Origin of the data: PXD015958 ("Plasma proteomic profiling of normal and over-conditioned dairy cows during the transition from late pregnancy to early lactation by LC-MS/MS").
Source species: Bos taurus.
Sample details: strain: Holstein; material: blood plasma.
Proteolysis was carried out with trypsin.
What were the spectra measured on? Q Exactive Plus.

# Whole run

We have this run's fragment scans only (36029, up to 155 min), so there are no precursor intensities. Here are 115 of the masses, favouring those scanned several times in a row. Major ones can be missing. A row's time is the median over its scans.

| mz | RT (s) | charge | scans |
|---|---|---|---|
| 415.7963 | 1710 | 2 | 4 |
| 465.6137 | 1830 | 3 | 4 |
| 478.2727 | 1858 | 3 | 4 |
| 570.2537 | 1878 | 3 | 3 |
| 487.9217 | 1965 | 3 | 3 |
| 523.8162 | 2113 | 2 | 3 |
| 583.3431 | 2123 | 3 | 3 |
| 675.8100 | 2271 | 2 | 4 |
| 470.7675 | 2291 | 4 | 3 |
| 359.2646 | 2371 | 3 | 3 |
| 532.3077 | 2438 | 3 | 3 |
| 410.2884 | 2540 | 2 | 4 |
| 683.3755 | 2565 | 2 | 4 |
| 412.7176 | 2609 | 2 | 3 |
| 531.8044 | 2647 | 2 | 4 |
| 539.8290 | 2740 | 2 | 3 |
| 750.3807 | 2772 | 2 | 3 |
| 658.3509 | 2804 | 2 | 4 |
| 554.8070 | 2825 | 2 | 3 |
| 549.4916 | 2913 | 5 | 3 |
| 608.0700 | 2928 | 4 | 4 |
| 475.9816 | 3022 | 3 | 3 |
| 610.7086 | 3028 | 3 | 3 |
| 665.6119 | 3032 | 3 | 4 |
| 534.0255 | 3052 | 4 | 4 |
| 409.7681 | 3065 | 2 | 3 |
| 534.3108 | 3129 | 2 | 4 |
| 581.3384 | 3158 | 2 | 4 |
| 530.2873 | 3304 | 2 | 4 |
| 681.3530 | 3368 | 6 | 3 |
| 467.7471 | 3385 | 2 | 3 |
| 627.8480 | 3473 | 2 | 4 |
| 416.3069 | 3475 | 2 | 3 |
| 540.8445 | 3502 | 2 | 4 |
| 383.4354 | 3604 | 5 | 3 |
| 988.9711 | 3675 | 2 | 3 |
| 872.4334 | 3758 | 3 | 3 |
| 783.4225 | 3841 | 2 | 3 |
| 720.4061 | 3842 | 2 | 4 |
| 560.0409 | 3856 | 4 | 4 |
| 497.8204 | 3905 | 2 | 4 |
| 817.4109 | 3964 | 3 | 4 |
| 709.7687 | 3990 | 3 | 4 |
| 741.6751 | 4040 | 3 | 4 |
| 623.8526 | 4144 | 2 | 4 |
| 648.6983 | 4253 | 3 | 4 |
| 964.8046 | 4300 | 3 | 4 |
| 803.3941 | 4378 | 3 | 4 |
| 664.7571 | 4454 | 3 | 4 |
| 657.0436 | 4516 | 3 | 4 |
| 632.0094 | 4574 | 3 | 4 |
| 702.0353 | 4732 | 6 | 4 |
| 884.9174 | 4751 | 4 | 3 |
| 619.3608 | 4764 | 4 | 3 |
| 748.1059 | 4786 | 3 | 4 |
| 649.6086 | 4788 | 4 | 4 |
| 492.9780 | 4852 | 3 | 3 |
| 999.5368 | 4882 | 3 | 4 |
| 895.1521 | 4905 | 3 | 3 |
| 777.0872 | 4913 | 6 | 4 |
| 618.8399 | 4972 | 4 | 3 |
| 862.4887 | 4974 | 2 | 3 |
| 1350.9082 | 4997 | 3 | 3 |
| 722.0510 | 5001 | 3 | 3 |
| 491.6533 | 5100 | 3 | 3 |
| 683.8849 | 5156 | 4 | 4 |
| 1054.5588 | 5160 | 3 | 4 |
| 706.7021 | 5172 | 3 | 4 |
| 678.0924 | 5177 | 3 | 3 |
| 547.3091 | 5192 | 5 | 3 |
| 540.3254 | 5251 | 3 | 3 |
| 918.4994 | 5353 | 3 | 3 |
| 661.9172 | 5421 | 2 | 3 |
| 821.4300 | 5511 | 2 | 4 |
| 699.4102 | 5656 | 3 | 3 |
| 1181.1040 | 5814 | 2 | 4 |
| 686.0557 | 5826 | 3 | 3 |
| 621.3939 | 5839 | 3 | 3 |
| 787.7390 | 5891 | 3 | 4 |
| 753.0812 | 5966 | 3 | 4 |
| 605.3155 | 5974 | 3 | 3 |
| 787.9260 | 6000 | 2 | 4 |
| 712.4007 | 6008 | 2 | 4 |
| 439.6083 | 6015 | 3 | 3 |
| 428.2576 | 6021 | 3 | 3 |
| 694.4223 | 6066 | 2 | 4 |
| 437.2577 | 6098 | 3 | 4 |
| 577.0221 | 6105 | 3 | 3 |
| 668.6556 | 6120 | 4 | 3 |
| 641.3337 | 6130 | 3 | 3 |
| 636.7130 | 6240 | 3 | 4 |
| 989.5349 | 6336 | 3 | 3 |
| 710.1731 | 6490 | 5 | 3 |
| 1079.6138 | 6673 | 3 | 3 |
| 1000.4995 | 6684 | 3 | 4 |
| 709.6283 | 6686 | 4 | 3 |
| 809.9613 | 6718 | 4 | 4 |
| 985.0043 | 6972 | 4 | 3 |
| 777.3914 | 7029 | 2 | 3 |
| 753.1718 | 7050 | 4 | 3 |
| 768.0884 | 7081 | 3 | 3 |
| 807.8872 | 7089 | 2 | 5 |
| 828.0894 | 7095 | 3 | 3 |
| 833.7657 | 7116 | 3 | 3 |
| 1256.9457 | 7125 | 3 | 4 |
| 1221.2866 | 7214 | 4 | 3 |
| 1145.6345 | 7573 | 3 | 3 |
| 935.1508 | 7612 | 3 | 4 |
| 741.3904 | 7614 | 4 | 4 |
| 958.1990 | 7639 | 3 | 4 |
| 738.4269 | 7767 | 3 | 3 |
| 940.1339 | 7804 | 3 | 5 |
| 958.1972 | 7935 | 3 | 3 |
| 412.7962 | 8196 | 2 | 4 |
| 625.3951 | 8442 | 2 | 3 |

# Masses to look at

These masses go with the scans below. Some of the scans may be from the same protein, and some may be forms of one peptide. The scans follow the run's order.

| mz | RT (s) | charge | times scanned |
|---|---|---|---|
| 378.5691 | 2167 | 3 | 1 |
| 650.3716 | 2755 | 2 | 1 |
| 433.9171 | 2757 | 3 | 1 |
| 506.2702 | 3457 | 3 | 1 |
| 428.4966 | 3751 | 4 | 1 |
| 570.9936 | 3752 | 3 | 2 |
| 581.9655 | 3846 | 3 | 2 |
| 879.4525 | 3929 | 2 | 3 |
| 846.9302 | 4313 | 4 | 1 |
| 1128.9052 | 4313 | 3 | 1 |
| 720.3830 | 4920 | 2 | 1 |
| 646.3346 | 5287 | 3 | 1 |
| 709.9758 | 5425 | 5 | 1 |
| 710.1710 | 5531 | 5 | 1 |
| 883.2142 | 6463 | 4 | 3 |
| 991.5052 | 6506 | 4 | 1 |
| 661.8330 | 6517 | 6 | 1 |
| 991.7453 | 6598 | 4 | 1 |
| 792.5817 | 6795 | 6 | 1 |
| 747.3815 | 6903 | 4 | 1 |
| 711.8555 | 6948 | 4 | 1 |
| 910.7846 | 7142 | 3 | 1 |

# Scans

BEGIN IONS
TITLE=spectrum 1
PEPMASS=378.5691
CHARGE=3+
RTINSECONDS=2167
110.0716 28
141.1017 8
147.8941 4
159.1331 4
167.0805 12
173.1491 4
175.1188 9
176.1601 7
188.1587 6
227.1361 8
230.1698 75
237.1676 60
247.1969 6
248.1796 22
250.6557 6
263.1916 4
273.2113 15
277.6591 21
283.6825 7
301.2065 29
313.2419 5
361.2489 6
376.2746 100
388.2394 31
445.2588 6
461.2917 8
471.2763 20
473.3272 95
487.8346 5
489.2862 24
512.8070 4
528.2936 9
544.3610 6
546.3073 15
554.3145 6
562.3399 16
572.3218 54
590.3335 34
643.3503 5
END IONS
Matches:
1. [TMT6plex]-ASTTAPK[TMT6plex] (prob. 99%)
Protein: Ig-like domain-containing protein (A0A3Q1M3L6)
Interpreted peaks: 230.1698 -> whole tag; 237.1676 -> y2++; 273.2113 -> a1; 301.2065 -> b1; 376.2746 -> y1; 388.2394 -> b2; 461.2917 -> a3; 471.2763 -> b3-H2O; 473.3272 -> y2; 489.2862 -> b3; 544.3610 -> y3; 562.3399 -> a4; 572.3218 -> b4-H2O; 590.3335 -> b4

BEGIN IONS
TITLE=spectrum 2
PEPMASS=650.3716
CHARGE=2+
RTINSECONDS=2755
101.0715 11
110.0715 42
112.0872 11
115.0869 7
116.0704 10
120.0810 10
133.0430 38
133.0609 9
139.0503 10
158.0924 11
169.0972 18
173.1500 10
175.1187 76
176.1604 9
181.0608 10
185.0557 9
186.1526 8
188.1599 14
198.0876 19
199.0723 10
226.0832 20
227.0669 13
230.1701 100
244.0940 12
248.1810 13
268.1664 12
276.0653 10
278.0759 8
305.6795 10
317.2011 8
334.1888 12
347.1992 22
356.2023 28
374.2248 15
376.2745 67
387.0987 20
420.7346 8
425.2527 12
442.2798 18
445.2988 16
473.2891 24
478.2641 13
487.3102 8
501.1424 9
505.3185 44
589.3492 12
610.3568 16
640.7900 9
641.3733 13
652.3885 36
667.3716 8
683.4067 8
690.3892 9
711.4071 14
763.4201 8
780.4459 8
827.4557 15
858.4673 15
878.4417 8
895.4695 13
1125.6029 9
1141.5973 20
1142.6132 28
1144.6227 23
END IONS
Matches:
1. [TMT6plex]-SGVHTFPAVR (prob. 99%)
Protein: a variant or close relative of Ig-like domain-containing protein (A0A3Q1M3L6)
Interpreted peaks: 110.0715 -> Imm-H; 112.0872 -> Imm-R-NH3; 120.0810 -> Imm-F; 158.0924 -> y1-NH3; 175.1187 -> y1; 230.1701 -> whole tag; 268.1664 -> internal-PAV; 317.2011 -> b1; 347.1992 -> b5-H2O++; 356.2023 -> b5++; 374.2248 -> b2; 420.7346 -> b6-H2O++; 425.2527 -> y4-NH3; 442.2798 -> y4; 445.2988 -> a3; 473.2891 -> b3; 478.2641 -> b7++; 589.3492 -> y5; 610.3568 -> b4; 641.3733 -> prec-H2O++; 683.4067 -> a5; 690.3892 -> y6; 711.4071 -> b5; 827.4557 -> y7; 858.4673 -> b6; 1125.6029 -> b9

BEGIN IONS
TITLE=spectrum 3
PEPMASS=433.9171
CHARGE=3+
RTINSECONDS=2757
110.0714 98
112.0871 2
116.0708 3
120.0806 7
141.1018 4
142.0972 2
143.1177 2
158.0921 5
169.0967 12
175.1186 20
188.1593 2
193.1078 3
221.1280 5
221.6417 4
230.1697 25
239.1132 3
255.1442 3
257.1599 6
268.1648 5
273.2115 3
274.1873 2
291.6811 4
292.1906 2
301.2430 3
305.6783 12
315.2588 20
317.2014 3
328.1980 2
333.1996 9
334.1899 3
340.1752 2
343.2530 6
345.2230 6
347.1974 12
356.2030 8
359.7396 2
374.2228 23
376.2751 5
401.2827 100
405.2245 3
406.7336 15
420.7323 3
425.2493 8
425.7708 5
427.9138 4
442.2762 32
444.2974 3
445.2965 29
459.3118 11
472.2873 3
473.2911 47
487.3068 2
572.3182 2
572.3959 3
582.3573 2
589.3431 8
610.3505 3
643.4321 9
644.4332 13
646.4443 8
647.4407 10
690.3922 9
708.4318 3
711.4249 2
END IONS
Same neutral mass as scan 2, in a different charge state and at about the same time. Recurring here: scan 2's b2, b3, b4, b5++, y1, y4, y5 and y6.
Matches:
1. [TMT6plex]-SGVHTFPAVR (prob. 99%)
Protein: a variant or close relative of Ig-like domain-containing protein (A0A3Q1M3L6)
Interpreted peaks: 110.0714 -> Imm-H; 112.0871 -> Imm-R-NH3; 120.0806 -> Imm-F; 141.1018 -> internal-PA-CO; 158.0921 -> y1-NH3; 169.0967 -> internal-PA; 175.1186 -> y1; 221.6417 -> y4++; 230.1697 -> whole tag; 239.1132 -> internal-HT; 257.1599 -> y2-NH3; 268.1648 -> internal-PAV; 274.1873 -> y2; 305.6783 -> b4++; 317.2014 -> b1; 328.1980 -> y3-NH3; 345.2230 -> y3; 347.1974 -> b5-H2O++; 356.2030 -> b5++; 374.2228 -> b2; 405.2245 -> y7-H2O++; 420.7323 -> b6-H2O++; 425.2493 -> y4-NH3; 427.9138 -> prec-H2O+++; 442.2762 -> y4; 445.2965 -> a3; 473.2911 -> b3; 572.3182 -> y5-NH3; 582.3573 -> a4; 589.3431 -> y5; 610.3505 -> b4; 690.3922 -> y6

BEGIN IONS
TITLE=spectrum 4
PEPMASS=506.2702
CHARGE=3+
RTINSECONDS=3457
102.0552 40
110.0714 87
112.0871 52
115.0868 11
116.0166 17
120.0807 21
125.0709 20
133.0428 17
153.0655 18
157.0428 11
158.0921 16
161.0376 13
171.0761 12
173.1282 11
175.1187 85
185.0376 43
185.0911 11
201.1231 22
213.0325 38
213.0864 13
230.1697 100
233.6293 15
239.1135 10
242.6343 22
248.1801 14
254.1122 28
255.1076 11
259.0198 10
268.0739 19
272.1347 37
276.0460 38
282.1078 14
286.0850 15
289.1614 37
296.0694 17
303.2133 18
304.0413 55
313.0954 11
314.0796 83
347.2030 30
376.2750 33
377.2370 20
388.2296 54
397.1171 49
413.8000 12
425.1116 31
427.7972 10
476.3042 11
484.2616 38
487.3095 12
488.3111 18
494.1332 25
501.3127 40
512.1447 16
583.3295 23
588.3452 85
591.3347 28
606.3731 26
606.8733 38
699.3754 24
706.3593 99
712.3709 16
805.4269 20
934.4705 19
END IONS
Matches:
1. [TMT6plex]-FVDDVEVHTAR (prob. 99%)
Protein: a variant or close relative of Ig-like domain-containing protein (A0A3Q1M3L6)
Interpreted peaks: 102.0552 -> Imm-E; 110.0714 -> Imm-H; 112.0871 -> Imm-R-NH3; 120.0807 -> Imm-F; 158.0921 -> y1-NH3; 175.1187 -> y1; 230.1697 -> whole tag; 233.6293 -> y4-H2O++; 242.6343 -> y4++; 347.2030 -> y3; 377.2370 -> b1; 476.3042 -> b2; 484.2616 -> y4; 583.3295 -> y5; 591.3347 -> b3; 706.3593 -> b4; 712.3709 -> y6; 805.4269 -> b5; 934.4705 -> b6

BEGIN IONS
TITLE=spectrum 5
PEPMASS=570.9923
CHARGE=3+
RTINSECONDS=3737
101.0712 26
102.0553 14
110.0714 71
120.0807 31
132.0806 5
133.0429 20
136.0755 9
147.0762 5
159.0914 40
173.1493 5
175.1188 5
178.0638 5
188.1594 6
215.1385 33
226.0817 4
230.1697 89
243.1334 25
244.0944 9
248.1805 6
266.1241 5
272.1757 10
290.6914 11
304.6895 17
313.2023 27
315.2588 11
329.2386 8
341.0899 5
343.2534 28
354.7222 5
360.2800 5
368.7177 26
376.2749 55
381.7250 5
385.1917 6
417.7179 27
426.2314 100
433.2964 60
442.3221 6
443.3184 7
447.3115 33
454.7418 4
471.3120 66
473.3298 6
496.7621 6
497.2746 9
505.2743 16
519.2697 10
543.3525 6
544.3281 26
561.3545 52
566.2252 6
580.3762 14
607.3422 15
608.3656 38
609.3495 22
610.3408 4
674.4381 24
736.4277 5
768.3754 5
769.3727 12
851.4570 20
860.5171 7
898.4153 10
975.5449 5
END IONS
Matches:
1. [TMT6plex]-IQHQDWLQGK[TMT6plex] (prob. 99%)
Protein: a variant or close relative of Ig-like domain-containing protein (A0A3Q1M3L6)
Interpreted peaks: 101.0712 -> Imm-Q; 110.0714 -> Imm-H; 159.0914 -> Imm-W; 230.1697 -> whole tag; 244.0944 -> internal-QD; 266.1241 -> internal-QH; 304.6895 -> b3++; 315.2588 -> a1; 343.2534 -> b1; 368.7177 -> b4++; 376.2749 -> y1; 417.7179 -> b5-NH3++; 426.2314 -> b5++; 433.2964 -> y2; 443.3184 -> a2; 471.3120 -> b2; 519.2697 -> b6++; 544.3281 -> y3-NH3; 561.3545 -> y3; 580.3762 -> a3; 608.3656 -> b3; 674.4381 -> y4; 736.4277 -> b4; 851.4570 -> b5; 860.5171 -> y5; 975.5449 -> y6

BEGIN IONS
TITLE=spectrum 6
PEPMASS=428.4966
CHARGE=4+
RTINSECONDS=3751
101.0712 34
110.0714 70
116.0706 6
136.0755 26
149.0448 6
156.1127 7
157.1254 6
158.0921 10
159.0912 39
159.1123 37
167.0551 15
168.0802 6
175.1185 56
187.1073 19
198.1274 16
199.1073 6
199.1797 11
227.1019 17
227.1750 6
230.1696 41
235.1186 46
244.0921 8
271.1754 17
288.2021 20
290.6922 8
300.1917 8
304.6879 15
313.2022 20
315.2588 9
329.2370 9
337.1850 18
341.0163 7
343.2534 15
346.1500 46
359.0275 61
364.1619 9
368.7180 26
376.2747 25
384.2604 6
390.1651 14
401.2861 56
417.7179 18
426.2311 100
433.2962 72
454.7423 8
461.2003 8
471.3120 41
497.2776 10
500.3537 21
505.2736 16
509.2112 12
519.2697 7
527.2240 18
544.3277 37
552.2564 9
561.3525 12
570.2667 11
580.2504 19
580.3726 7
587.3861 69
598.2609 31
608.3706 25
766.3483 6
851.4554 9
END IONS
Same neutral mass as scan 5, in a different charge state and at about the same time. The peaks in common include scan 5's b3++, b4++, b5, b5++, b6++, y1, y2 and y3.
Matches:
1. [TMT6plex]-IQHQDWLQGK[TMT6plex] (prob. 99%)
Protein: a variant or close relative of Ig-like domain-containing protein (A0A3Q1M3L6)
Interpreted peaks: 101.0712 -> Imm-Q; 110.0714 -> Imm-H; 159.0912 -> Imm-W; 230.1696 -> whole tag; 304.6879 -> b3++; 315.2588 -> a1; 343.2534 -> b1; 368.7180 -> b4++; 376.2747 -> y1; 417.7179 -> b5-NH3++; 426.2311 -> b5++; 433.2962 -> y2; 471.3120 -> b2; 509.2112 -> internal-QHQD; 519.2697 -> b6++; 544.3277 -> y3-NH3; 561.3525 -> y3; 580.3726 -> a3; 608.3706 -> b3; 851.4554 -> b5

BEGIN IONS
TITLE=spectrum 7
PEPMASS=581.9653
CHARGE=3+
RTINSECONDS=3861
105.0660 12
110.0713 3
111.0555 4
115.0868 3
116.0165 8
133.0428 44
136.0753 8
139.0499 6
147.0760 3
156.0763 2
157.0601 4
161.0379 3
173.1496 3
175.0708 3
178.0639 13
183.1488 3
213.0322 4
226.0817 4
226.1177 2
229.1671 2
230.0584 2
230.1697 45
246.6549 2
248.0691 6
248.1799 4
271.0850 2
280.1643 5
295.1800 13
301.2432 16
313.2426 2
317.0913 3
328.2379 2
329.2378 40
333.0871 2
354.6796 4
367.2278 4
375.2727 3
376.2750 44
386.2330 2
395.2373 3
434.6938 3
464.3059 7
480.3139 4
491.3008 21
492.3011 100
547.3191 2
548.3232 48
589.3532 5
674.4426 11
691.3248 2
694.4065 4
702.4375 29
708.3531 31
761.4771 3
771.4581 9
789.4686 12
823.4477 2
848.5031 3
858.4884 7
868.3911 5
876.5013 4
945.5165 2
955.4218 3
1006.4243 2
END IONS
Matches:
1. [TMT6plex]-VYPLSSC[Carbamidomethyl]C[Carbamidomethyl]GDK[TMT6plex] (prob. 99%)
Protein: Ig-like domain-containing protein (A0A3Q1M3L6)
Interpreted peaks: 133.0428 -> Imm-C(cam); 136.0753 -> Imm-Y; 147.0760 -> internal-SS-CO; 157.0601 -> internal-SS-H2O; 175.0708 -> internal-SS; 230.0584 -> internal-SC[Carbamidomethyl]-H2O; 230.1697 -> whole tag; 248.0691 -> internal-SC[Carbamidomethyl]; 301.2432 -> a1; 329.2378 -> b1; 333.0871 -> internal-C[Carbamidomethyl]GD; 354.6796 -> y4++; 376.2750 -> y1; 434.6938 -> y5++; 464.3059 -> a2; 491.3008 -> y2; 492.3011 -> b2; 548.3232 -> y3; 589.3532 -> b3; 674.4426 -> a4; 691.3248 -> y4-NH3; 702.4375 -> b4; 708.3531 -> y4; 761.4771 -> a5; 771.4581 -> b5-H2O; 789.4686 -> b5; 848.5031 -> a6; 858.4884 -> b6-H2O; 868.3911 -> y5; 876.5013 -> b6; 955.4218 -> y6

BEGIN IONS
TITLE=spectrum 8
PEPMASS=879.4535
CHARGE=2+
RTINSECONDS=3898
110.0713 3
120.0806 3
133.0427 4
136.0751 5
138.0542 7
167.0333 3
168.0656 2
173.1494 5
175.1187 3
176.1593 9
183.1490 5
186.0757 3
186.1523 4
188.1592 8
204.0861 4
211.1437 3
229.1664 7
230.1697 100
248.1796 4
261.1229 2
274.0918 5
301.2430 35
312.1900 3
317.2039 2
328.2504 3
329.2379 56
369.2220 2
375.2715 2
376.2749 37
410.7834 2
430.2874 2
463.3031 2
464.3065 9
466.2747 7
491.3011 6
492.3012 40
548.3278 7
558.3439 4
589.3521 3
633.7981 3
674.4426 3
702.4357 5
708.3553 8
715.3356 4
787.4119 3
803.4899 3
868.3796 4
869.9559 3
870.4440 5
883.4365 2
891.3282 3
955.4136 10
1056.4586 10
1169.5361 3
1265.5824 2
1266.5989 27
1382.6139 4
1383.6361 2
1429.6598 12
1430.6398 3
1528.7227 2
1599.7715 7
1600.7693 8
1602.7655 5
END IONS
Against scan 7, the neutral mass is about 14.02 Da heavier. Recurring here: that scan's b1, b2, b3, b4, y1, y2, y3 and y4.
Matches:
1. [TMT6plex]-VYPLSSC[Propionamide]C[Carbamidomethyl]GDK[TMT6plex] (prob. 70%)
Protein: Ig-like domain-containing protein (A0A3Q1M3L6), if the peptide is right
Interpreted peaks: 133.0427 -> Imm-C(cam); 136.0751 -> Imm-Y; 183.1490 -> internal-PL-CO; 211.1437 -> internal-PL; 230.1697 -> whole tag; 261.1229 -> internal-YP; 301.2430 -> a1; 329.2379 -> b1; 376.2749 -> y1; 464.3065 -> a2; 491.3011 -> y2; 492.3012 -> b2; 548.3278 -> y3; 589.3521 -> b3; 633.7981 -> y9++; 674.4426 -> a4; 702.4357 -> b4; 708.3553 -> y4; 715.3356 -> y10++; 870.4440 -> prec-H2O++; 1056.4586 -> y7; 1169.5361 -> y8; 1266.5989 -> y9; 1382.6139 -> b10; 1429.6598 -> y10

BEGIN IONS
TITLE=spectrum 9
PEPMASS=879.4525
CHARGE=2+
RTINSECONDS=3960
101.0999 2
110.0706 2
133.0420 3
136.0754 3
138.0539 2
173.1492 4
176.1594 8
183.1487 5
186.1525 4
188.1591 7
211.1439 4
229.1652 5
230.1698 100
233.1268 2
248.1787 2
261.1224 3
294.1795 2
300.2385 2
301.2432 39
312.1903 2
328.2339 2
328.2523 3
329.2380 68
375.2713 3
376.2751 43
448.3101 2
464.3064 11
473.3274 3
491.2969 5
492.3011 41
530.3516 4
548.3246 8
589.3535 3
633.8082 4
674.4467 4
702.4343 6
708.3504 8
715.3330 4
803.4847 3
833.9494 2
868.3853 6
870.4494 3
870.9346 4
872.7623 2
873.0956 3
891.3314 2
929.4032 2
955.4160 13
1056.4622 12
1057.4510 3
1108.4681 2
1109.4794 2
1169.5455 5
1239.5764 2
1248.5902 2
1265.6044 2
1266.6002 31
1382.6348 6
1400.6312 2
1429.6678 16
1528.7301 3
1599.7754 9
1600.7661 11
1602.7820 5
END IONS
Compared with scan 7, this peptide measures about 14.02 Da heavier. The peaks in common include that scan's b1, b2, b3, b4, y1, y2, y3 and y4.
Matches:
1. [TMT6plex]-VYPLSSC[Propionamide]C[Carbamidomethyl]GDK[TMT6plex] (prob. 70%)
Protein: Ig-like domain-containing protein (A0A3Q1M3L6), if the peptide is right
Interpreted peaks: 133.0420 -> Imm-C(cam); 136.0754 -> Imm-Y; 183.1487 -> internal-PL-CO; 211.1439 -> internal-PL; 230.1698 -> whole tag; 233.1268 -> internal-YP-CO; 261.1224 -> internal-YP; 301.2432 -> a1; 329.2380 -> b1; 376.2751 -> y1; 464.3064 -> a2; 491.2969 -> y2; 492.3011 -> b2; 548.3246 -> y3; 589.3535 -> b3; 633.8082 -> y9++; 674.4467 -> a4; 702.4343 -> b4; 708.3504 -> y4; 715.3330 -> y10++; 870.4494 -> prec-H2O++; 870.9346 -> prec-NH3++; 1056.4622 -> y7; 1169.5455 -> y8; 1248.5902 -> y9-H2O; 1266.6002 -> y9; 1382.6348 -> b10; 1429.6678 -> y10

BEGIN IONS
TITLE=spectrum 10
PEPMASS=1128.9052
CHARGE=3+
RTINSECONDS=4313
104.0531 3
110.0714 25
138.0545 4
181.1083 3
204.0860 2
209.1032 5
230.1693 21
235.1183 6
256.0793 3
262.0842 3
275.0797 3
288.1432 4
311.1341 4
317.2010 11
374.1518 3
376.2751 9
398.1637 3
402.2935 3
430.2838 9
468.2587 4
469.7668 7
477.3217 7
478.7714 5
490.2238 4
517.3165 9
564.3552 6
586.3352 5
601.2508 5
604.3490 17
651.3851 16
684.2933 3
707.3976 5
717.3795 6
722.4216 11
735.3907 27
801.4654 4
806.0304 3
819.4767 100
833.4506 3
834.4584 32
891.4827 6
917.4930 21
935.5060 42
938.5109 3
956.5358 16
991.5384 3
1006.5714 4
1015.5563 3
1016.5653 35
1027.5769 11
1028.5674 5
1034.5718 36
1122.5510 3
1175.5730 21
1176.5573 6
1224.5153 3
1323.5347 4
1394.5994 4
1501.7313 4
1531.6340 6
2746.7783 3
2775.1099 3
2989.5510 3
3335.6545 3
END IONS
Matches:
1. [TMT6plex]-SSMVTVPASTSETQTFTC[Carbamidomethyl]NVAHPASSTK[TMT6plex] (prob. 90%)
Protein: a variant or close relative of Ig-like domain-containing protein (A0A3Q1M3L6)
Interpreted peaks: 104.0531 -> Imm-M; 110.0714 -> Imm-H; 181.1083 -> internal-AH-CO; 209.1032 -> internal-AH; 230.1693 -> whole tag; 235.1183 -> internal-HP; 262.0842 -> internal-TC[Carbamidomethyl]; 275.0797 -> internal-C[Carbamidomethyl]N; 317.2010 -> b1; 374.1518 -> internal-C[Carbamidomethyl]NV; 376.2751 -> y1; 469.7668 -> y7-H2O++; 477.3217 -> y2; 478.7714 -> y7++; 564.3552 -> y3; 651.3851 -> y4; 707.3976 -> a5; 717.3795 -> b5-H2O; 722.4216 -> y5; 735.3907 -> b5; 801.4654 -> y6-H2O; 819.4767 -> y6; 834.4584 -> b6; 956.5358 -> y7; 1027.5769 -> y8

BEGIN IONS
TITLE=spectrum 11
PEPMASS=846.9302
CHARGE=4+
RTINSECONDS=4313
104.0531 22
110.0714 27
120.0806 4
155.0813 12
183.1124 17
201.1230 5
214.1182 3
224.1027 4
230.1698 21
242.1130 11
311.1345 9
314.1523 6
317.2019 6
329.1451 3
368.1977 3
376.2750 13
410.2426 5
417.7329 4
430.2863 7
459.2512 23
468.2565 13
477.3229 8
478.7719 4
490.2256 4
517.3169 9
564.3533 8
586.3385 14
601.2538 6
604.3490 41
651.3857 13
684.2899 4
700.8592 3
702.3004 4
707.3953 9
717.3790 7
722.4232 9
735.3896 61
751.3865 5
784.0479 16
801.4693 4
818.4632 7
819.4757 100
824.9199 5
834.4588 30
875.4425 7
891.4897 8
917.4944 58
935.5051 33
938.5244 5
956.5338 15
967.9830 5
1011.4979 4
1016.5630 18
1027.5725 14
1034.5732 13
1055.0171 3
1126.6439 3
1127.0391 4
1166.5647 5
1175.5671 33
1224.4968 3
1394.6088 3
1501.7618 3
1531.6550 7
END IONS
Same neutral mass as scan 10, in a different charge state and at about the same time. Shared peaks include scan 10's y2, y3, y4, y5, y6, y7, y7++ and y8.
Matches:
1. [TMT6plex]-SSMVTVPASTSETQTFTC[Carbamidomethyl]NVAHPASSTK[TMT6plex] (prob. 99%)
Protein: a variant or close relative of Ig-like domain-containing protein (A0A3Q1M3L6)
Interpreted peaks: 104.0531 -> Imm-M; 110.0714 -> Imm-H; 120.0806 -> Imm-F; 183.1124 -> internal-VT-H2O; 201.1230 -> internal-VT; 214.1182 -> internal-NV; 230.1698 -> whole tag; 317.2019 -> b1; 376.2750 -> y1; 410.2426 -> y6++; 477.3229 -> y2; 478.7719 -> y7++; 564.3533 -> y3; 651.3857 -> y4; 700.8592 -> y11++; 707.3953 -> a5; 717.3790 -> b5-H2O; 722.4232 -> y5; 735.3896 -> b5; 751.3865 -> y12++; 801.4693 -> y6-H2O; 819.4757 -> y6; 824.9199 -> y13++; 834.4588 -> b6; 875.4425 -> y14++; 938.5244 -> y7-H2O; 956.5338 -> y7; 1027.5725 -> y8; 1126.6439 -> y9; 1501.7618 -> y12

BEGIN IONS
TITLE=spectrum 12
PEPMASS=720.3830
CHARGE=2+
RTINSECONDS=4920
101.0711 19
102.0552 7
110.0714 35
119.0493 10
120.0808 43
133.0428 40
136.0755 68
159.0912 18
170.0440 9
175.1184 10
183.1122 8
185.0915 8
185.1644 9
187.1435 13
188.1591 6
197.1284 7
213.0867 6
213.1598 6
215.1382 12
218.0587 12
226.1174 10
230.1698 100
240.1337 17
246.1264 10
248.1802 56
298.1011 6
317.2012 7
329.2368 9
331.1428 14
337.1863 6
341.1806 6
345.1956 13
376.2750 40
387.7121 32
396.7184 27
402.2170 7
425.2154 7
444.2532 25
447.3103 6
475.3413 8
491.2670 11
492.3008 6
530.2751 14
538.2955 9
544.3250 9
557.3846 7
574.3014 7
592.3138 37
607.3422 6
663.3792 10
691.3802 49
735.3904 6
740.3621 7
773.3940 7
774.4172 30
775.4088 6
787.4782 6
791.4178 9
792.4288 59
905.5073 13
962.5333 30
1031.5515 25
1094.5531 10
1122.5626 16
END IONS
Matches:
1. [TMT6plex]-SSSTVTLGC[Carbamidomethyl]LVS (prob. 99%)
Protein: Ig-like domain-containing protein (A0A3Q1M3L6)
Interpreted peaks: 133.0428 -> Imm-C(cam); 230.1698 -> whole tag; 317.2012 -> b1; 331.1428 -> internal-LGC[Carbamidomethyl]; 491.2670 -> b3; 574.3014 -> b4-H2O; 592.3138 -> b4; 691.3802 -> b5; 774.4172 -> b6-H2O; 792.4288 -> b6; 905.5073 -> b7; 962.5333 -> b8; 1122.5626 -> b9

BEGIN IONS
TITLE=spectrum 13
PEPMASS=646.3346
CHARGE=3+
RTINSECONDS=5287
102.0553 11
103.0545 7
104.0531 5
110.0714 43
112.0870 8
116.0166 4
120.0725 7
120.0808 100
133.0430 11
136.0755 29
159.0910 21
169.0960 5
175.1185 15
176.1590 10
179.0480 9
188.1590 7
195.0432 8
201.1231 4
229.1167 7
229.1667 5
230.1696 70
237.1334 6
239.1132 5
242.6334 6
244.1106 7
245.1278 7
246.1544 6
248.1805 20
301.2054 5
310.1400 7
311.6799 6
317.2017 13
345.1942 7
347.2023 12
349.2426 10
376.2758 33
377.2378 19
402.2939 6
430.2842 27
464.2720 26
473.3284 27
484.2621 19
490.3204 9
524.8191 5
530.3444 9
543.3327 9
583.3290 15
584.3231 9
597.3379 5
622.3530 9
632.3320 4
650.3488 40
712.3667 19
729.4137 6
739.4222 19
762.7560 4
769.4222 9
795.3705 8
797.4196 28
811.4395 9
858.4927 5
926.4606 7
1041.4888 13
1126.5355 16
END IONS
Compared with scan 4, the neutral mass is about 420.19 Da heavier. Recurring here: scan 4's b1, y1, y3, y4, y4++, y5 and y6. Shifted by that mass: that scan's b4 to 1126.5355 (b7 here).
Matches:
1. [TMT6plex]-FSWFVDDVEVHTAR (prob. 90%)
Protein: a variant or close relative of Ig-like domain-containing protein (A0A3Q1M3L6)
Interpreted peaks: 102.0553 -> Imm-E; 110.0714 -> Imm-H; 112.0870 -> Imm-R-NH3; 120.0808 -> Imm-F; 159.0910 -> Imm-W; 175.1185 -> y1; 201.1231 -> internal-VE-CO; 229.1167 -> internal-VE; 230.1696 -> whole tag; 237.1334 -> internal-VH; 239.1132 -> internal-HT; 242.6334 -> y4++; 246.1544 -> y2; 347.2023 -> y3; 349.2426 -> a1; 377.2378 -> b1; 464.2720 -> b2; 484.2621 -> y4; 583.3290 -> y5; 622.3530 -> a3; 632.3320 -> b3-H2O; 650.3488 -> b3; 712.3667 -> y6; 769.4222 -> a4; 797.4196 -> b4; 811.4395 -> y7; 926.4606 -> y8; 1041.4888 -> y9; 1126.5355 -> b7

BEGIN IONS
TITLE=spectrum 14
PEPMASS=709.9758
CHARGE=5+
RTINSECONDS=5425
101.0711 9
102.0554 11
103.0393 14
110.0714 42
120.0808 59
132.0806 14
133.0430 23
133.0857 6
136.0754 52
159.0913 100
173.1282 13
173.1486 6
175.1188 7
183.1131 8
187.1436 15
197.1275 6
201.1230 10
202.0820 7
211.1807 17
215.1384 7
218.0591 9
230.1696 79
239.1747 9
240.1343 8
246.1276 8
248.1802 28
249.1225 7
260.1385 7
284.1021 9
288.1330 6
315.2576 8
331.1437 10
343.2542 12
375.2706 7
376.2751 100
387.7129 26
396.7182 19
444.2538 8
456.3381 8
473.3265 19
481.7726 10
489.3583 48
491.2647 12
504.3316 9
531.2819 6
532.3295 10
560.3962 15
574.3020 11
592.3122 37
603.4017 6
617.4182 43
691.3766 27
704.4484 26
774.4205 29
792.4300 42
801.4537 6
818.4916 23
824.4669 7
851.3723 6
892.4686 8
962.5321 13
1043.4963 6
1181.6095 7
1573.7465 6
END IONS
Compared with scan 12, this peptide measures about 2106.09 Da heavier. Recurring here: scan 12's b3, b4, b5, b6 and b8.
Matches:
1. [TMT6plex]-SSSTVTLGC[Carbamidomethyl]LVSSYM[Oxidation]PEPVTVTWNSGALK[TMT6plex] (prob. 85%)
Protein: Ig-like domain-containing protein (A0A3Q1M3L6)
Interpreted peaks: 102.0554 -> Imm-E; 133.0430 -> Imm-C(cam); 136.0754 -> Imm-Y; 159.0913 -> Imm-W; 173.1282 -> internal-TV-CO; 183.1131 -> internal-TV-H2O; 187.1436 -> internal-TL-CO; 197.1275 -> internal-PV; 201.1230 -> internal-TV; 202.0820 -> internal-NS; 215.1384 -> internal-TL; 218.0591 -> internal-GC[Carbamidomethyl]; 230.1696 -> whole tag; 260.1385 -> internal-TW-CO; 288.1330 -> internal-TW; 331.1437 -> internal-LGC[Carbamidomethyl]; 376.2751 -> y1; 489.3583 -> y2; 491.2647 -> b3; 560.3962 -> y3; 574.3020 -> b4-H2O; 592.3122 -> b4; 617.4182 -> y4; 691.3766 -> b5; 704.4484 -> y5; 774.4205 -> b6-H2O; 792.4300 -> b6; 818.4916 -> y6; 962.5321 -> b8

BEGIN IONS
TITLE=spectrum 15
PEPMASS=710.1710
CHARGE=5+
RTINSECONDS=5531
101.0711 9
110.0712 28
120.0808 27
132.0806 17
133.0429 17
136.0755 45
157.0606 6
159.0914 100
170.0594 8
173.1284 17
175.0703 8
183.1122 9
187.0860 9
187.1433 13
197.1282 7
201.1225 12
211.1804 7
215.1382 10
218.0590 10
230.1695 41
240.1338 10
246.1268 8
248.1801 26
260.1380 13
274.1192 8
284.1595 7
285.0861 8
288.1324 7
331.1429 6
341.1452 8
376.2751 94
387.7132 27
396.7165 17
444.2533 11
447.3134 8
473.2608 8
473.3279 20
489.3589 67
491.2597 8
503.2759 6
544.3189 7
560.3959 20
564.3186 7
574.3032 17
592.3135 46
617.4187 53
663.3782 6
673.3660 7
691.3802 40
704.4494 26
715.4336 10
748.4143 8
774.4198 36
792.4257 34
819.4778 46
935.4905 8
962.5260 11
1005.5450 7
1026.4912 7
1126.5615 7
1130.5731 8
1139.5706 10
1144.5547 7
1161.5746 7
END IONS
Compared with scan 14, this peptide measures about 0.98 Da heavier. Recurring here: that scan's b5, b6, b8, y1, y2, y3, y4 and y5. Moved by the same mass: scan 14's y6 to 819.4778.
Matches:
1. [TMT6plex]-SSSTVTLGC[Carbamidomethyl]LVSSYM[Oxidation]PEPVTVTWN[Deamidated]SGALK[TMT6plex] (prob. 55%)
2. [TMT6plex]-SSSTVTLGC[Carbamidomethyl]LVSSYMP[Oxidation]EPVTVTWN[Deamidated]SGALK[TMT6plex] (prob. 15%)
3. [TMT6plex]-SSSTVTLGC[Carbamidomethyl]LVSSYMPEP[Oxidation]VTVTWN[Deamidated]SGALK[TMT6plex] (prob. 15%)
The fragments leave the site open.
Protein: Ig-like domain-containing protein (A0A3Q1M3L6)
Interpreted peaks, assuming the first: 133.0429 -> Imm-C(cam); 136.0755 -> Imm-Y; 157.0606 -> internal-SS-H2O; 159.0914 -> Imm-W; 173.1284 -> internal-TV-CO; 175.0703 -> internal-SS; 183.1122 -> internal-TV-H2O; 187.1433 -> internal-TL-CO; 197.1282 -> internal-PV; 201.1225 -> internal-TV; 215.1382 -> internal-TL; 218.0590 -> internal-GC[Carbamidomethyl]; 230.1695 -> whole tag; 246.1268 -> internal-C[Carbamidomethyl]L-CO; 260.1380 -> internal-TW-CO; 274.1192 -> internal-C[Carbamidomethyl]L; 288.1324 -> internal-TW; 331.1429 -> internal-LGC[Carbamidomethyl]; 376.2751 -> y1; 473.2608 -> b3-H2O; 489.3589 -> y2; 491.2597 -> b3; 503.2759 -> y7++; 560.3959 -> y3; 564.3186 -> a4; 574.3032 -> b4-H2O; 592.3135 -> b4; 617.4187 -> y4; 673.3660 -> b5-H2O; 691.3802 -> b5; 704.4494 -> y5; 774.4198 -> b6-H2O; 792.4257 -> b6; 819.4778 -> y6; 962.5260 -> b8; 1005.5450 -> y7

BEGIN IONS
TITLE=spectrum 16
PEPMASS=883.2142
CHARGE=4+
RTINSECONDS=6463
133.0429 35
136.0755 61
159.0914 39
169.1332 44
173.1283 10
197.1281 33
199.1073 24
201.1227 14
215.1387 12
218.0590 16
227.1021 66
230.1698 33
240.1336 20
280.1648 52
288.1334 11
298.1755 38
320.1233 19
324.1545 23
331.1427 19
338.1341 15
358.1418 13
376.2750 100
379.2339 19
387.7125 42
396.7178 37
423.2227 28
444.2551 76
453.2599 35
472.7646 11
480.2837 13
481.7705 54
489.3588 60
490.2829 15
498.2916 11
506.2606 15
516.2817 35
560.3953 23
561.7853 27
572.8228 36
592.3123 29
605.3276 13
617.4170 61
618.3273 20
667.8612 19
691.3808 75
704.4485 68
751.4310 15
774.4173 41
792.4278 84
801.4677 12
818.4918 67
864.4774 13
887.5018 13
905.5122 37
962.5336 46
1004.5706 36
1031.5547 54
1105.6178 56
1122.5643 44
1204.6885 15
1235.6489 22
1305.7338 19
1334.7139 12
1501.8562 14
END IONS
Compared with scan 14, the neutral mass is about 16.01 Da lighter. The peaks in common include that scan's b6, b8, y1, y2, y3, y4, y5 and y6.
Matches:
1. [TMT6plex]-SSSTVTLGC[Carbamidomethyl]LVSSYMPEPVTVTWNSGALK[TMT6plex] (prob. 99%)
Protein: Ig-like domain-containing protein (A0A3Q1M3L6)
Interpreted peaks: 133.0429 -> Imm-C(cam); 136.0755 -> Imm-Y; 159.0914 -> Imm-W; 169.1332 -> internal-PV-CO; 173.1283 -> internal-TV-CO; 197.1281 -> internal-PV; 199.1073 -> internal-PE-CO; 201.1227 -> internal-TV; 215.1387 -> internal-TL; 218.0590 -> internal-GC[Carbamidomethyl]; 227.1021 -> internal-PE; 230.1698 -> whole tag; 280.1648 -> internal-PVT-H2O; 288.1334 -> internal-TW; 298.1755 -> internal-PVT; 320.1233 -> internal-SSY-H2O; 324.1545 -> internal-PEP; 331.1427 -> internal-LGC[Carbamidomethyl]; 338.1341 -> internal-SSY; 358.1418 -> internal-MPE; 376.2750 -> y1; 423.2227 -> internal-PEPV; 489.3588 -> y2; 498.2916 -> internal-PVTVT; 560.3953 -> y3; 592.3123 -> b4; 617.4170 -> y4; 691.3808 -> b5; 704.4485 -> y5; 751.4310 -> y12++; 774.4173 -> b6-H2O; 792.4278 -> b6; 801.4677 -> y6-NH3; 818.4918 -> y6; 864.4774 -> y14++; 887.5018 -> b7-H2O; 905.5122 -> b7; 962.5336 -> b8; 1004.5706 -> y7; 1105.6178 -> y8; 1122.5643 -> b9; 1204.6885 -> y9; 1235.6489 -> b10; 1305.7338 -> y10; 1334.7139 -> b11; 1501.8562 -> y12

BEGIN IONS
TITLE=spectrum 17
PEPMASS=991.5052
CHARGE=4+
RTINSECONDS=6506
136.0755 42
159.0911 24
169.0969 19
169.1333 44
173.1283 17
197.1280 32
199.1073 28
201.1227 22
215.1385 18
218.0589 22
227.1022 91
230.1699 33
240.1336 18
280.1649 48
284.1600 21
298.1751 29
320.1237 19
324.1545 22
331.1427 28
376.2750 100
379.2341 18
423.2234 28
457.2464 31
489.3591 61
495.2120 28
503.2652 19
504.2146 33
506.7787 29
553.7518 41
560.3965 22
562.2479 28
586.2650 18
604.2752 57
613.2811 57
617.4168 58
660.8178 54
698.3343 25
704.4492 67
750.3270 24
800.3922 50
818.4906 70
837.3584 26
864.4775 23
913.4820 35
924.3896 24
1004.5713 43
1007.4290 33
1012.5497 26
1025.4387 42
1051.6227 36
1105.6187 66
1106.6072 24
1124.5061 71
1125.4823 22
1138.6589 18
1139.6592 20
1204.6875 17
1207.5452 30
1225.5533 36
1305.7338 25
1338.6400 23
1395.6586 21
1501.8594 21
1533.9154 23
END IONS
Against scan 16, the neutral mass is about 433.16 Da heavier. Shared peaks include that scan's y5, y6, y7, y8, y9, y10, y12 and y14++.
Matches:
1. [TMT6plex]-C[Carbamidomethyl]GDTSSSTVTLGC[Carbamidomethyl]LVSSYMPEPVTVTWNSGALK[TMT6plex] (prob. 90%)
Protein: a variant or close relative of Ig-like domain-containing protein (A0A3Q1M3L6)
Interpreted peaks: 136.0755 -> Imm-Y; 159.0911 -> Imm-W; 169.1333 -> internal-PV-CO; 173.1283 -> internal-TV-CO; 197.1280 -> internal-PV; 199.1073 -> internal-PE-CO; 201.1227 -> internal-TV; 215.1385 -> internal-TL; 218.0589 -> internal-GC[Carbamidomethyl]; 227.1022 -> internal-PE; 230.1699 -> whole tag; 280.1649 -> internal-PVT-H2O; 298.1751 -> internal-PVT; 324.1545 -> internal-PEP; 331.1427 -> internal-LGC[Carbamidomethyl]; 376.2750 -> y1; 423.2234 -> internal-PEPV; 489.3591 -> y2; 560.3965 -> y3; 562.2479 -> b3; 617.4168 -> y4; 704.4492 -> y5; 750.3270 -> b5; 818.4906 -> y6; 837.3584 -> b6; 864.4775 -> y14++; 924.3896 -> b7; 1004.5713 -> y7; 1007.4290 -> b8-H2O; 1025.4387 -> b8; 1105.6187 -> y8; 1124.5061 -> b9; 1204.6875 -> y9; 1207.5452 -> b10-H2O; 1225.5533 -> b10; 1305.7338 -> y10; 1338.6400 -> b11; 1395.6586 -> b12; 1501.8594 -> y12

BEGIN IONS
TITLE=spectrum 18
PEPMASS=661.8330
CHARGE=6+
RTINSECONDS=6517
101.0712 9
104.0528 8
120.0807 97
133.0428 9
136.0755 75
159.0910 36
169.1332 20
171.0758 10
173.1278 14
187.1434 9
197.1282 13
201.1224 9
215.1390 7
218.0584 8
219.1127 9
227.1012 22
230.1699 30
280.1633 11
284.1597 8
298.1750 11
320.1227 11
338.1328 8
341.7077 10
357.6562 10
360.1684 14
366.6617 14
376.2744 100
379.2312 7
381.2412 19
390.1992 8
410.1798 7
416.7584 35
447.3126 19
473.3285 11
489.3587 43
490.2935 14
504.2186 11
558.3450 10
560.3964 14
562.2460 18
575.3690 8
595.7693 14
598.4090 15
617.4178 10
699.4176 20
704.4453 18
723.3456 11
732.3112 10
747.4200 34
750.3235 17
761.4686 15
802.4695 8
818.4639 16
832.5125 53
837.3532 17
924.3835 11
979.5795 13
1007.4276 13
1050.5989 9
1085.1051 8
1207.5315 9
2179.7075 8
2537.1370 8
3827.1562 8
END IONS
Matches:
1. [TMT6plex]-C[Carbamidomethyl]GDTSSSTVTLGC[Carbamidomethyl]LVSSYMPEPVTVTWNSGALK[TMT6plex] picked at isotope +3 (prob. 75%)
2. [TMT6plex]-C[Carbamidomethyl]GDTSSSTVTLGC[Carbamidomethyl]LVSSYMPEPVTVTWN[Deamidated]SGALK[TMT6plex] picked at isotope +2 (prob. 15%)
Either deamidation, or the instrument picked a heavier isotope.
Protein: a variant or close relative of Ig-like domain-containing protein (A0A3Q1M3L6)
Interpreted peaks, assuming the first: 104.0528 -> Imm-M; 133.0428 -> Imm-C(cam); 136.0755 -> Imm-Y; 159.0910 -> Imm-W; 230.1699 -> whole tag; 280.1633 -> internal-PVT-H2O; 298.1750 -> internal-PVT; 320.1227 -> internal-SSY-H2O; 338.1328 -> internal-SSY; 376.2744 -> y1; 390.1992 -> b1; 489.3587 -> y2; 560.3964 -> y3; 562.2460 -> b3; 617.4178 -> y4; 704.4453 -> y5; 732.3112 -> b5-H2O; 750.3235 -> b5; 837.3532 -> b6; 924.3835 -> b7; 1007.4276 -> b8-H2O; 1207.5315 -> b10-H2O

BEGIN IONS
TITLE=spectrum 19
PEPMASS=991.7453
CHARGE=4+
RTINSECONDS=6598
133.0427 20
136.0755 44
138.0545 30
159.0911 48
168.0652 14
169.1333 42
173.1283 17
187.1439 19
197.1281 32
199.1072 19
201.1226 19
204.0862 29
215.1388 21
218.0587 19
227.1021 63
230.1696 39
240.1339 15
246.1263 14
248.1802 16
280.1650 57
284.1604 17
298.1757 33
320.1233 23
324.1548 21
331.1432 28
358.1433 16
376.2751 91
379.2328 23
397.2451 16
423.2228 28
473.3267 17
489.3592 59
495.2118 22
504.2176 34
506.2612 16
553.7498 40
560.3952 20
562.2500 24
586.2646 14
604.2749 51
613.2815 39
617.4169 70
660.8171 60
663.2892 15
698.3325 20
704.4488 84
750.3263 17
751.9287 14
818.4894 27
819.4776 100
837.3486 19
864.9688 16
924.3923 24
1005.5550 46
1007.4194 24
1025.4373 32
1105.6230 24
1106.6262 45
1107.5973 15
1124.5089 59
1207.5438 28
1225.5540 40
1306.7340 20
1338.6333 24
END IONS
Relative to scan 17, the neutral mass is about 0.96 Da heavier. Recurring here: that scan's b9, b10, b11, y1, y2, y3, y4 and y5. Moved by the same mass, divided by the ion's charge: that scan's y14++ to 864.9688.
Matches:
1. [TMT6plex]-C[Carbamidomethyl]GDTSSSTVTLGC[Carbamidomethyl]LVSSYMPEPVTVTWN[Deamidated]SGALK[TMT6plex] (prob. 95%)
Protein: a variant or close relative of Ig-like domain-containing protein (A0A3Q1M3L6)
Interpreted peaks: 133.0427 -> Imm-C(cam); 136.0755 -> Imm-Y; 159.0911 -> Imm-W; 169.1333 -> internal-PV-CO; 173.1283 -> internal-TV-CO; 187.1439 -> internal-TL-CO; 197.1281 -> internal-PV; 199.1072 -> internal-PE-CO; 201.1226 -> internal-TV; 215.1388 -> internal-TL; 218.0587 -> internal-GC[Carbamidomethyl]; 227.1021 -> internal-PE; 230.1696 -> whole tag; 280.1650 -> internal-PVT-H2O; 298.1757 -> internal-PVT; 324.1548 -> internal-PEP; 331.1432 -> internal-LGC[Carbamidomethyl]; 358.1433 -> internal-MPE; 376.2751 -> y1; 397.2451 -> internal-PVTV; 423.2228 -> internal-PEPV; 489.3592 -> y2; 560.3952 -> y3; 562.2500 -> b3; 617.4169 -> y4; 663.2892 -> b4; 704.4488 -> y5; 750.3263 -> b5; 751.9287 -> y12++; 819.4776 -> y6; 864.9688 -> y14++; 924.3923 -> b7; 1005.5550 -> y7; 1007.4194 -> b8-H2O; 1025.4373 -> b8; 1124.5089 -> b9; 1207.5438 -> b10-H2O; 1225.5540 -> b10; 1338.6333 -> b11

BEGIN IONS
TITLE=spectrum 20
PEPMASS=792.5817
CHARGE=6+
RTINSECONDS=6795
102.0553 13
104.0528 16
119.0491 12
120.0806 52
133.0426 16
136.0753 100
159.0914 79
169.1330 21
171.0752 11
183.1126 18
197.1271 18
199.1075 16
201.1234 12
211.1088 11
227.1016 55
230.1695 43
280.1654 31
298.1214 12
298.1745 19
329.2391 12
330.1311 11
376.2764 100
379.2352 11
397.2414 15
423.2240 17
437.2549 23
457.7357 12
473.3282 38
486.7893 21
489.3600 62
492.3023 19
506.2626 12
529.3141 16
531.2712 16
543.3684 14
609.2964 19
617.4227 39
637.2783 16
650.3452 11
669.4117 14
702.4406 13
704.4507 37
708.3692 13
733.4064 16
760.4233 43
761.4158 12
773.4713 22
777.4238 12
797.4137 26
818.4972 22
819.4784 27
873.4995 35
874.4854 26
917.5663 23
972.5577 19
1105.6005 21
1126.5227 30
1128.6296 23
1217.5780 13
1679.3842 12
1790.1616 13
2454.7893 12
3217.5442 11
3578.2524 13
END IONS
Matches:
1. [TMT6plex]-VYPLASRC[Carbamidomethyl]GDTSSSTVTLGC[Carbamidomethyl]LVSSYMPEPVTVTWNSGALK[TMT6plex] picked at isotope +1 (prob. 70%)
2. [TMT6plex]-VYPLASRC[Carbamidomethyl]GDTSSSTVTLGC[Carbamidomethyl]LVSSYMPEPVTVTWN[Deamidated]SGALK[TMT6plex] (prob. 20%)
Either deamidation, or the instrument picked a heavier isotope.
Protein: a variant or close relative of Ig-like domain-containing protein (A0A3Q1M3L6)
Interpreted peaks, assuming the first: 102.0553 -> Imm-E; 104.0528 -> Imm-M; 133.0426 -> Imm-C(cam); 136.0753 -> Imm-Y; 159.0914 -> Imm-W; 230.1695 -> whole tag; 280.1654 -> internal-PVT-H2O; 298.1745 -> internal-PVT; 329.2391 -> b1; 376.2764 -> y1; 423.2240 -> internal-PEPV; 489.3600 -> y2; 492.3023 -> b2; 543.3684 -> y3-NH3; 617.4227 -> y4; 702.4406 -> b4; 704.4507 -> y5; 773.4713 -> b5; 818.4972 -> y6

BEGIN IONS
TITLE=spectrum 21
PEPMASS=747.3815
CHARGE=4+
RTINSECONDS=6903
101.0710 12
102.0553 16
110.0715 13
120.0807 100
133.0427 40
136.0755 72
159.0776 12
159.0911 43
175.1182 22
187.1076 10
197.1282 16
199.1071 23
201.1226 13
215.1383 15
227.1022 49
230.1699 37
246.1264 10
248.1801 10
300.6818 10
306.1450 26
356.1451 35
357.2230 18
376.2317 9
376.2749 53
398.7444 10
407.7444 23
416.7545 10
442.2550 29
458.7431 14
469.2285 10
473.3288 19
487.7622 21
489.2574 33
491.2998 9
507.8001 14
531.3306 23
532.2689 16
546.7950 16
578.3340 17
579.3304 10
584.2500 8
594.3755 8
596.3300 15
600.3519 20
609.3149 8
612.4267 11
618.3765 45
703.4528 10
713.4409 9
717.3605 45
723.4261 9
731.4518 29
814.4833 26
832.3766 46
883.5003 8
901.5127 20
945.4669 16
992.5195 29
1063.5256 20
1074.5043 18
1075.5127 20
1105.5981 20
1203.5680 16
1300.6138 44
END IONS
Matches:
1. [TMT6plex]-STLSLTC[Carbamidomethyl]LITGFYPEEIDVEWQR (prob. 99%)
Protein: a variant or close relative of Ig-like domain-containing protein (A0A3Q1M3L6)
Interpreted peaks: 101.0710 -> Imm-Q; 102.0553 -> Imm-E; 120.0807 -> Imm-F; 133.0427 -> Imm-C(cam); 136.0755 -> Imm-Y; 159.0911 -> Imm-W; 175.1182 -> y1; 197.1282 -> internal-TL-H2O; 199.1071 -> internal-PE-CO; 201.1226 -> internal-LS; 215.1383 -> internal-TL; 227.1022 -> internal-PE; 230.1699 -> whole tag; 306.1450 -> internal-TGF; 356.1451 -> internal-PEE; 469.2285 -> internal-PEEI; 489.2574 -> y3; 531.3306 -> b3; 584.2500 -> internal-PEEID; 600.3519 -> b4-H2O; 618.3765 -> b4; 703.4528 -> a5; 713.4409 -> b5-H2O; 717.3605 -> y5; 731.4518 -> b5; 814.4833 -> b6-H2O; 832.3766 -> y6; 945.4669 -> y7; 992.5195 -> b7; 1074.5043 -> y8; 1075.5127 -> y8 13C; 1105.5981 -> b8; 1203.5680 -> y9; 1300.6138 -> y10

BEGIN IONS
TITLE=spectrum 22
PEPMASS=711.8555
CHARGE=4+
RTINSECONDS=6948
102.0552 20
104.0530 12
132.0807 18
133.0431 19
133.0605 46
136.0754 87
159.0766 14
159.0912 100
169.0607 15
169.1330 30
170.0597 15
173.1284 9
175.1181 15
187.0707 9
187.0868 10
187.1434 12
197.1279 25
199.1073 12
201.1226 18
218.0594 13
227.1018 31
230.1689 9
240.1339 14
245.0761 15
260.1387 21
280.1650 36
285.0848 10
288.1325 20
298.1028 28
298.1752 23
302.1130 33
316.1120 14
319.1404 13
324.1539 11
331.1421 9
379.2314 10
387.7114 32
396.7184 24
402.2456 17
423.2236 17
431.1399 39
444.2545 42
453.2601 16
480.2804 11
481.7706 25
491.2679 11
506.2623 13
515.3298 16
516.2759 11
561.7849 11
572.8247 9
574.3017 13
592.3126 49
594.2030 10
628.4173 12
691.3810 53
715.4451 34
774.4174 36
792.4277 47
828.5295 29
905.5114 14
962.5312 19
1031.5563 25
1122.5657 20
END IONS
Against scan 16, the neutral mass is about 685.43 Da lighter. The peaks in common include scan 16's b4, b5, b6, b7, b8 and b9. Moved by the same mass: scan 16's y6 to 133.0605 (y1 here), y7 to 319.1404 (y2 here).
Matches:
1. [TMT6plex]-SSSTVTLGC[Carbamidomethyl]LVSSYMPEPVTVTWN (prob. 90%)
Protein: Ig-like domain-containing protein (A0A3Q1M3L6)
Interpreted peaks: 102.0552 -> Imm-E; 104.0530 -> Imm-M; 133.0431 -> Imm-C(cam); 133.0605 -> y1; 136.0754 -> Imm-Y; 159.0912 -> Imm-W; 230.1689 -> whole tag; 280.1650 -> internal-PVT-H2O; 298.1752 -> internal-PVT; 302.1130 -> y2-NH3; 319.1404 -> y2; 324.1539 -> internal-PEP; 331.1421 -> internal-LGC[Carbamidomethyl]; 423.2236 -> internal-PEPV; 491.2679 -> b3; 574.3017 -> b4-H2O; 592.3126 -> b4; 691.3810 -> b5; 774.4174 -> b6-H2O; 792.4277 -> b6; 905.5114 -> b7; 962.5312 -> b8; 1122.5657 -> b9

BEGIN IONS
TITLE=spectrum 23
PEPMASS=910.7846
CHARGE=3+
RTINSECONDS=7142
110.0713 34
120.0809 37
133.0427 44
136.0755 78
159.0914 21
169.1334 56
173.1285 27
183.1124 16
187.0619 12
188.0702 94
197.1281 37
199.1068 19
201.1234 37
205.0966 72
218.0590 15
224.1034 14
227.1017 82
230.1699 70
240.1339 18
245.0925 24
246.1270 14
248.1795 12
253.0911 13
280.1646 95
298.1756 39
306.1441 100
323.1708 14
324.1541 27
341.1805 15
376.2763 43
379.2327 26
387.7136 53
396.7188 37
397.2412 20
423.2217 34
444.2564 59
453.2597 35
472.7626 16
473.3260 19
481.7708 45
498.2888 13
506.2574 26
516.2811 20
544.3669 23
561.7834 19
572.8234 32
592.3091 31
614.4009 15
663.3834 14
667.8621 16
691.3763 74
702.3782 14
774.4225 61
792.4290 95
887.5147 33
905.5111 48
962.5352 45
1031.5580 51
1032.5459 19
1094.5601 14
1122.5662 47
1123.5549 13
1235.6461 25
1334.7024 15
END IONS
Compared with scan 22, this peptide measures about 114.06 Da lighter. Recurring here: scan 22's b4, b5, b6, b7, b8 and b9.
Matches:
1. [TMT6plex]-SSSTVTLGC[Carbamidomethyl]LVSSYMPEPVTVTW (prob. 90%)
Protein: Ig-like domain-containing protein (A0A3Q1M3L6)
Interpreted peaks: 133.0427 -> Imm-C(cam); 136.0755 -> Imm-Y; 159.0914 -> Imm-W; 205.0966 -> y1; 230.1699 -> whole tag; 280.1646 -> internal-PVT-H2O; 298.1756 -> internal-PVT; 306.1441 -> y2; 324.1541 -> internal-PEP; 397.2412 -> internal-PVTV; 423.2217 -> internal-PEPV; 498.2888 -> internal-PVTVT; 506.2574 -> y4; 592.3091 -> b4; 663.3834 -> a5; 691.3763 -> b5; 702.3782 -> y6; 774.4225 -> b6-H2O; 792.4290 -> b6; 887.5147 -> b7-H2O; 905.5111 -> b7; 962.5352 -> b8; 1122.5662 -> b9; 1235.6461 -> b10; 1334.7024 -> b11

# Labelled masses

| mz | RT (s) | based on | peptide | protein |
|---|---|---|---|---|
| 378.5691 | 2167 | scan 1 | [TMT6plex]-ASTTAPK[TMT6plex] | Ig-like domain-containing protein (A0A3Q1M3L6) |
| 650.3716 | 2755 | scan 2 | [TMT6plex]-SGVHTFPAVR | a variant or close relative of Ig-like domain-containing protein (A0A3Q1M3L6) |
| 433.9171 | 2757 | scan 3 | [TMT6plex]-SGVHTFPAVR | a variant or close relative of Ig-like domain-containing protein (A0A3Q1M3L6) |
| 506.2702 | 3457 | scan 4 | [TMT6plex]-FVDDVEVHTAR | a variant or close relative of Ig-like domain-containing protein (A0A3Q1M3L6) |
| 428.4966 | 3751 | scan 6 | [TMT6plex]-IQHQDWLQGK[TMT6plex] | a variant or close relative of Ig-like domain-containing protein (A0A3Q1M3L6) |
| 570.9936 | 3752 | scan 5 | [TMT6plex]-IQHQDWLQGK[TMT6plex] | a variant or close relative of Ig-like domain-containing protein (A0A3Q1M3L6) |
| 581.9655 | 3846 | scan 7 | [TMT6plex]-VYPLSSC[Carbamidomethyl]C[Carbamidomethyl]GDK[TMT6plex] | Ig-like domain-containing protein (A0A3Q1M3L6) |
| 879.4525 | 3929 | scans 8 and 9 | [TMT6plex]-VYPLSSC[Propionamide]C[Carbamidomethyl]GDK[TMT6plex] (uncertain) | Ig-like domain-containing protein (A0A3Q1M3L6), if the peptide is right |
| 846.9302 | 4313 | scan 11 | [TMT6plex]-SSMVTVPASTSETQTFTC[Carbamidomethyl]NVAHPASSTK[TMT6plex] | a variant or close relative of Ig-like domain-containing protein (A0A3Q1M3L6) |
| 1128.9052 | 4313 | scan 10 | [TMT6plex]-SSMVTVPASTSETQTFTC[Carbamidomethyl]NVAHPASSTK[TMT6plex] | a variant or close relative of Ig-like domain-containing protein (A0A3Q1M3L6) |
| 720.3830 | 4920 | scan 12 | [TMT6plex]-SSSTVTLGC[Carbamidomethyl]LVS | Ig-like domain-containing protein (A0A3Q1M3L6) |
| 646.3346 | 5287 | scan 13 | [TMT6plex]-FSWFVDDVEVHTAR | a variant or close relative of Ig-like domain-containing protein (A0A3Q1M3L6) |
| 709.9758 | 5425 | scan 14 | [TMT6plex]-SSSTVTLGC[Carbamidomethyl]LVSSYM[Oxidation]PEPVTVTWNSGALK[TMT6plex] | Ig-like domain-containing protein (A0A3Q1M3L6) |
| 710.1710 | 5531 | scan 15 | [TMT6plex]-SSSTVTLGC[Carbamidomethyl]LVSSYM[Oxidation]PEPVTVTWN[Deamidated]SGALK[TMT6plex] (site uncertain) | Ig-like domain-containing protein (A0A3Q1M3L6) |
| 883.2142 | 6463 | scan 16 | [TMT6plex]-SSSTVTLGC[Carbamidomethyl]LVSSYMPEPVTVTWNSGALK[TMT6plex] | Ig-like domain-containing protein (A0A3Q1M3L6) |
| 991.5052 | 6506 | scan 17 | [TMT6plex]-C[Carbamidomethyl]GDTSSSTVTLGC[Carbamidomethyl]LVSSYMPEPVTVTWNSGALK[TMT6plex] | a variant or close relative of Ig-like domain-containing protein (A0A3Q1M3L6) |
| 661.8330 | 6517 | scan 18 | [TMT6plex]-C[Carbamidomethyl]GDTSSSTVTLGC[Carbamidomethyl]LVSSYMPEPVTVTWNSGALK[TMT6plex] picked at isotope +3 (uncertain) | a variant or close relative of Ig-like domain-containing protein (A0A3Q1M3L6) |
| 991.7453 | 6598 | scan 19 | [TMT6plex]-C[Carbamidomethyl]GDTSSSTVTLGC[Carbamidomethyl]LVSSYMPEPVTVTWN[Deamidated]SGALK[TMT6plex] | a variant or close relative of Ig-like domain-containing protein (A0A3Q1M3L6) |
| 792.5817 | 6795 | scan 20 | [TMT6plex]-VYPLASRC[Carbamidomethyl]GDTSSSTVTLGC[Carbamidomethyl]LVSSYMPEPVTVTWNSGALK[TMT6plex] picked at isotope +1 (uncertain) | a variant or close relative of Ig-like domain-containing protein (A0A3Q1M3L6) |
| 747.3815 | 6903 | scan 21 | [TMT6plex]-STLSLTC[Carbamidomethyl]LITGFYPEEIDVEWQR | a variant or close relative of Ig-like domain-containing protein (A0A3Q1M3L6) |
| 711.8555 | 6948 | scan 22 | [TMT6plex]-SSSTVTLGC[Carbamidomethyl]LVSSYMPEPVTVTWN | Ig-like domain-containing protein (A0A3Q1M3L6) |
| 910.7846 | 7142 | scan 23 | [TMT6plex]-SSSTVTLGC[Carbamidomethyl]LVSSYMPEPVTVTW | Ig-like domain-containing protein (A0A3Q1M3L6) |

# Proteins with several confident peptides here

- Scans 1, 2, 3, 4, 5, 6, 7, 10, 11, 12, 13, 14, 15, 16, 17, 18, 19, 20, 21, 22 and 23: 14 peptides of Ig-like domain-containing protein (A0A3Q1M3L6) or of its close relatives. Scans 8 and 9 may belong here too.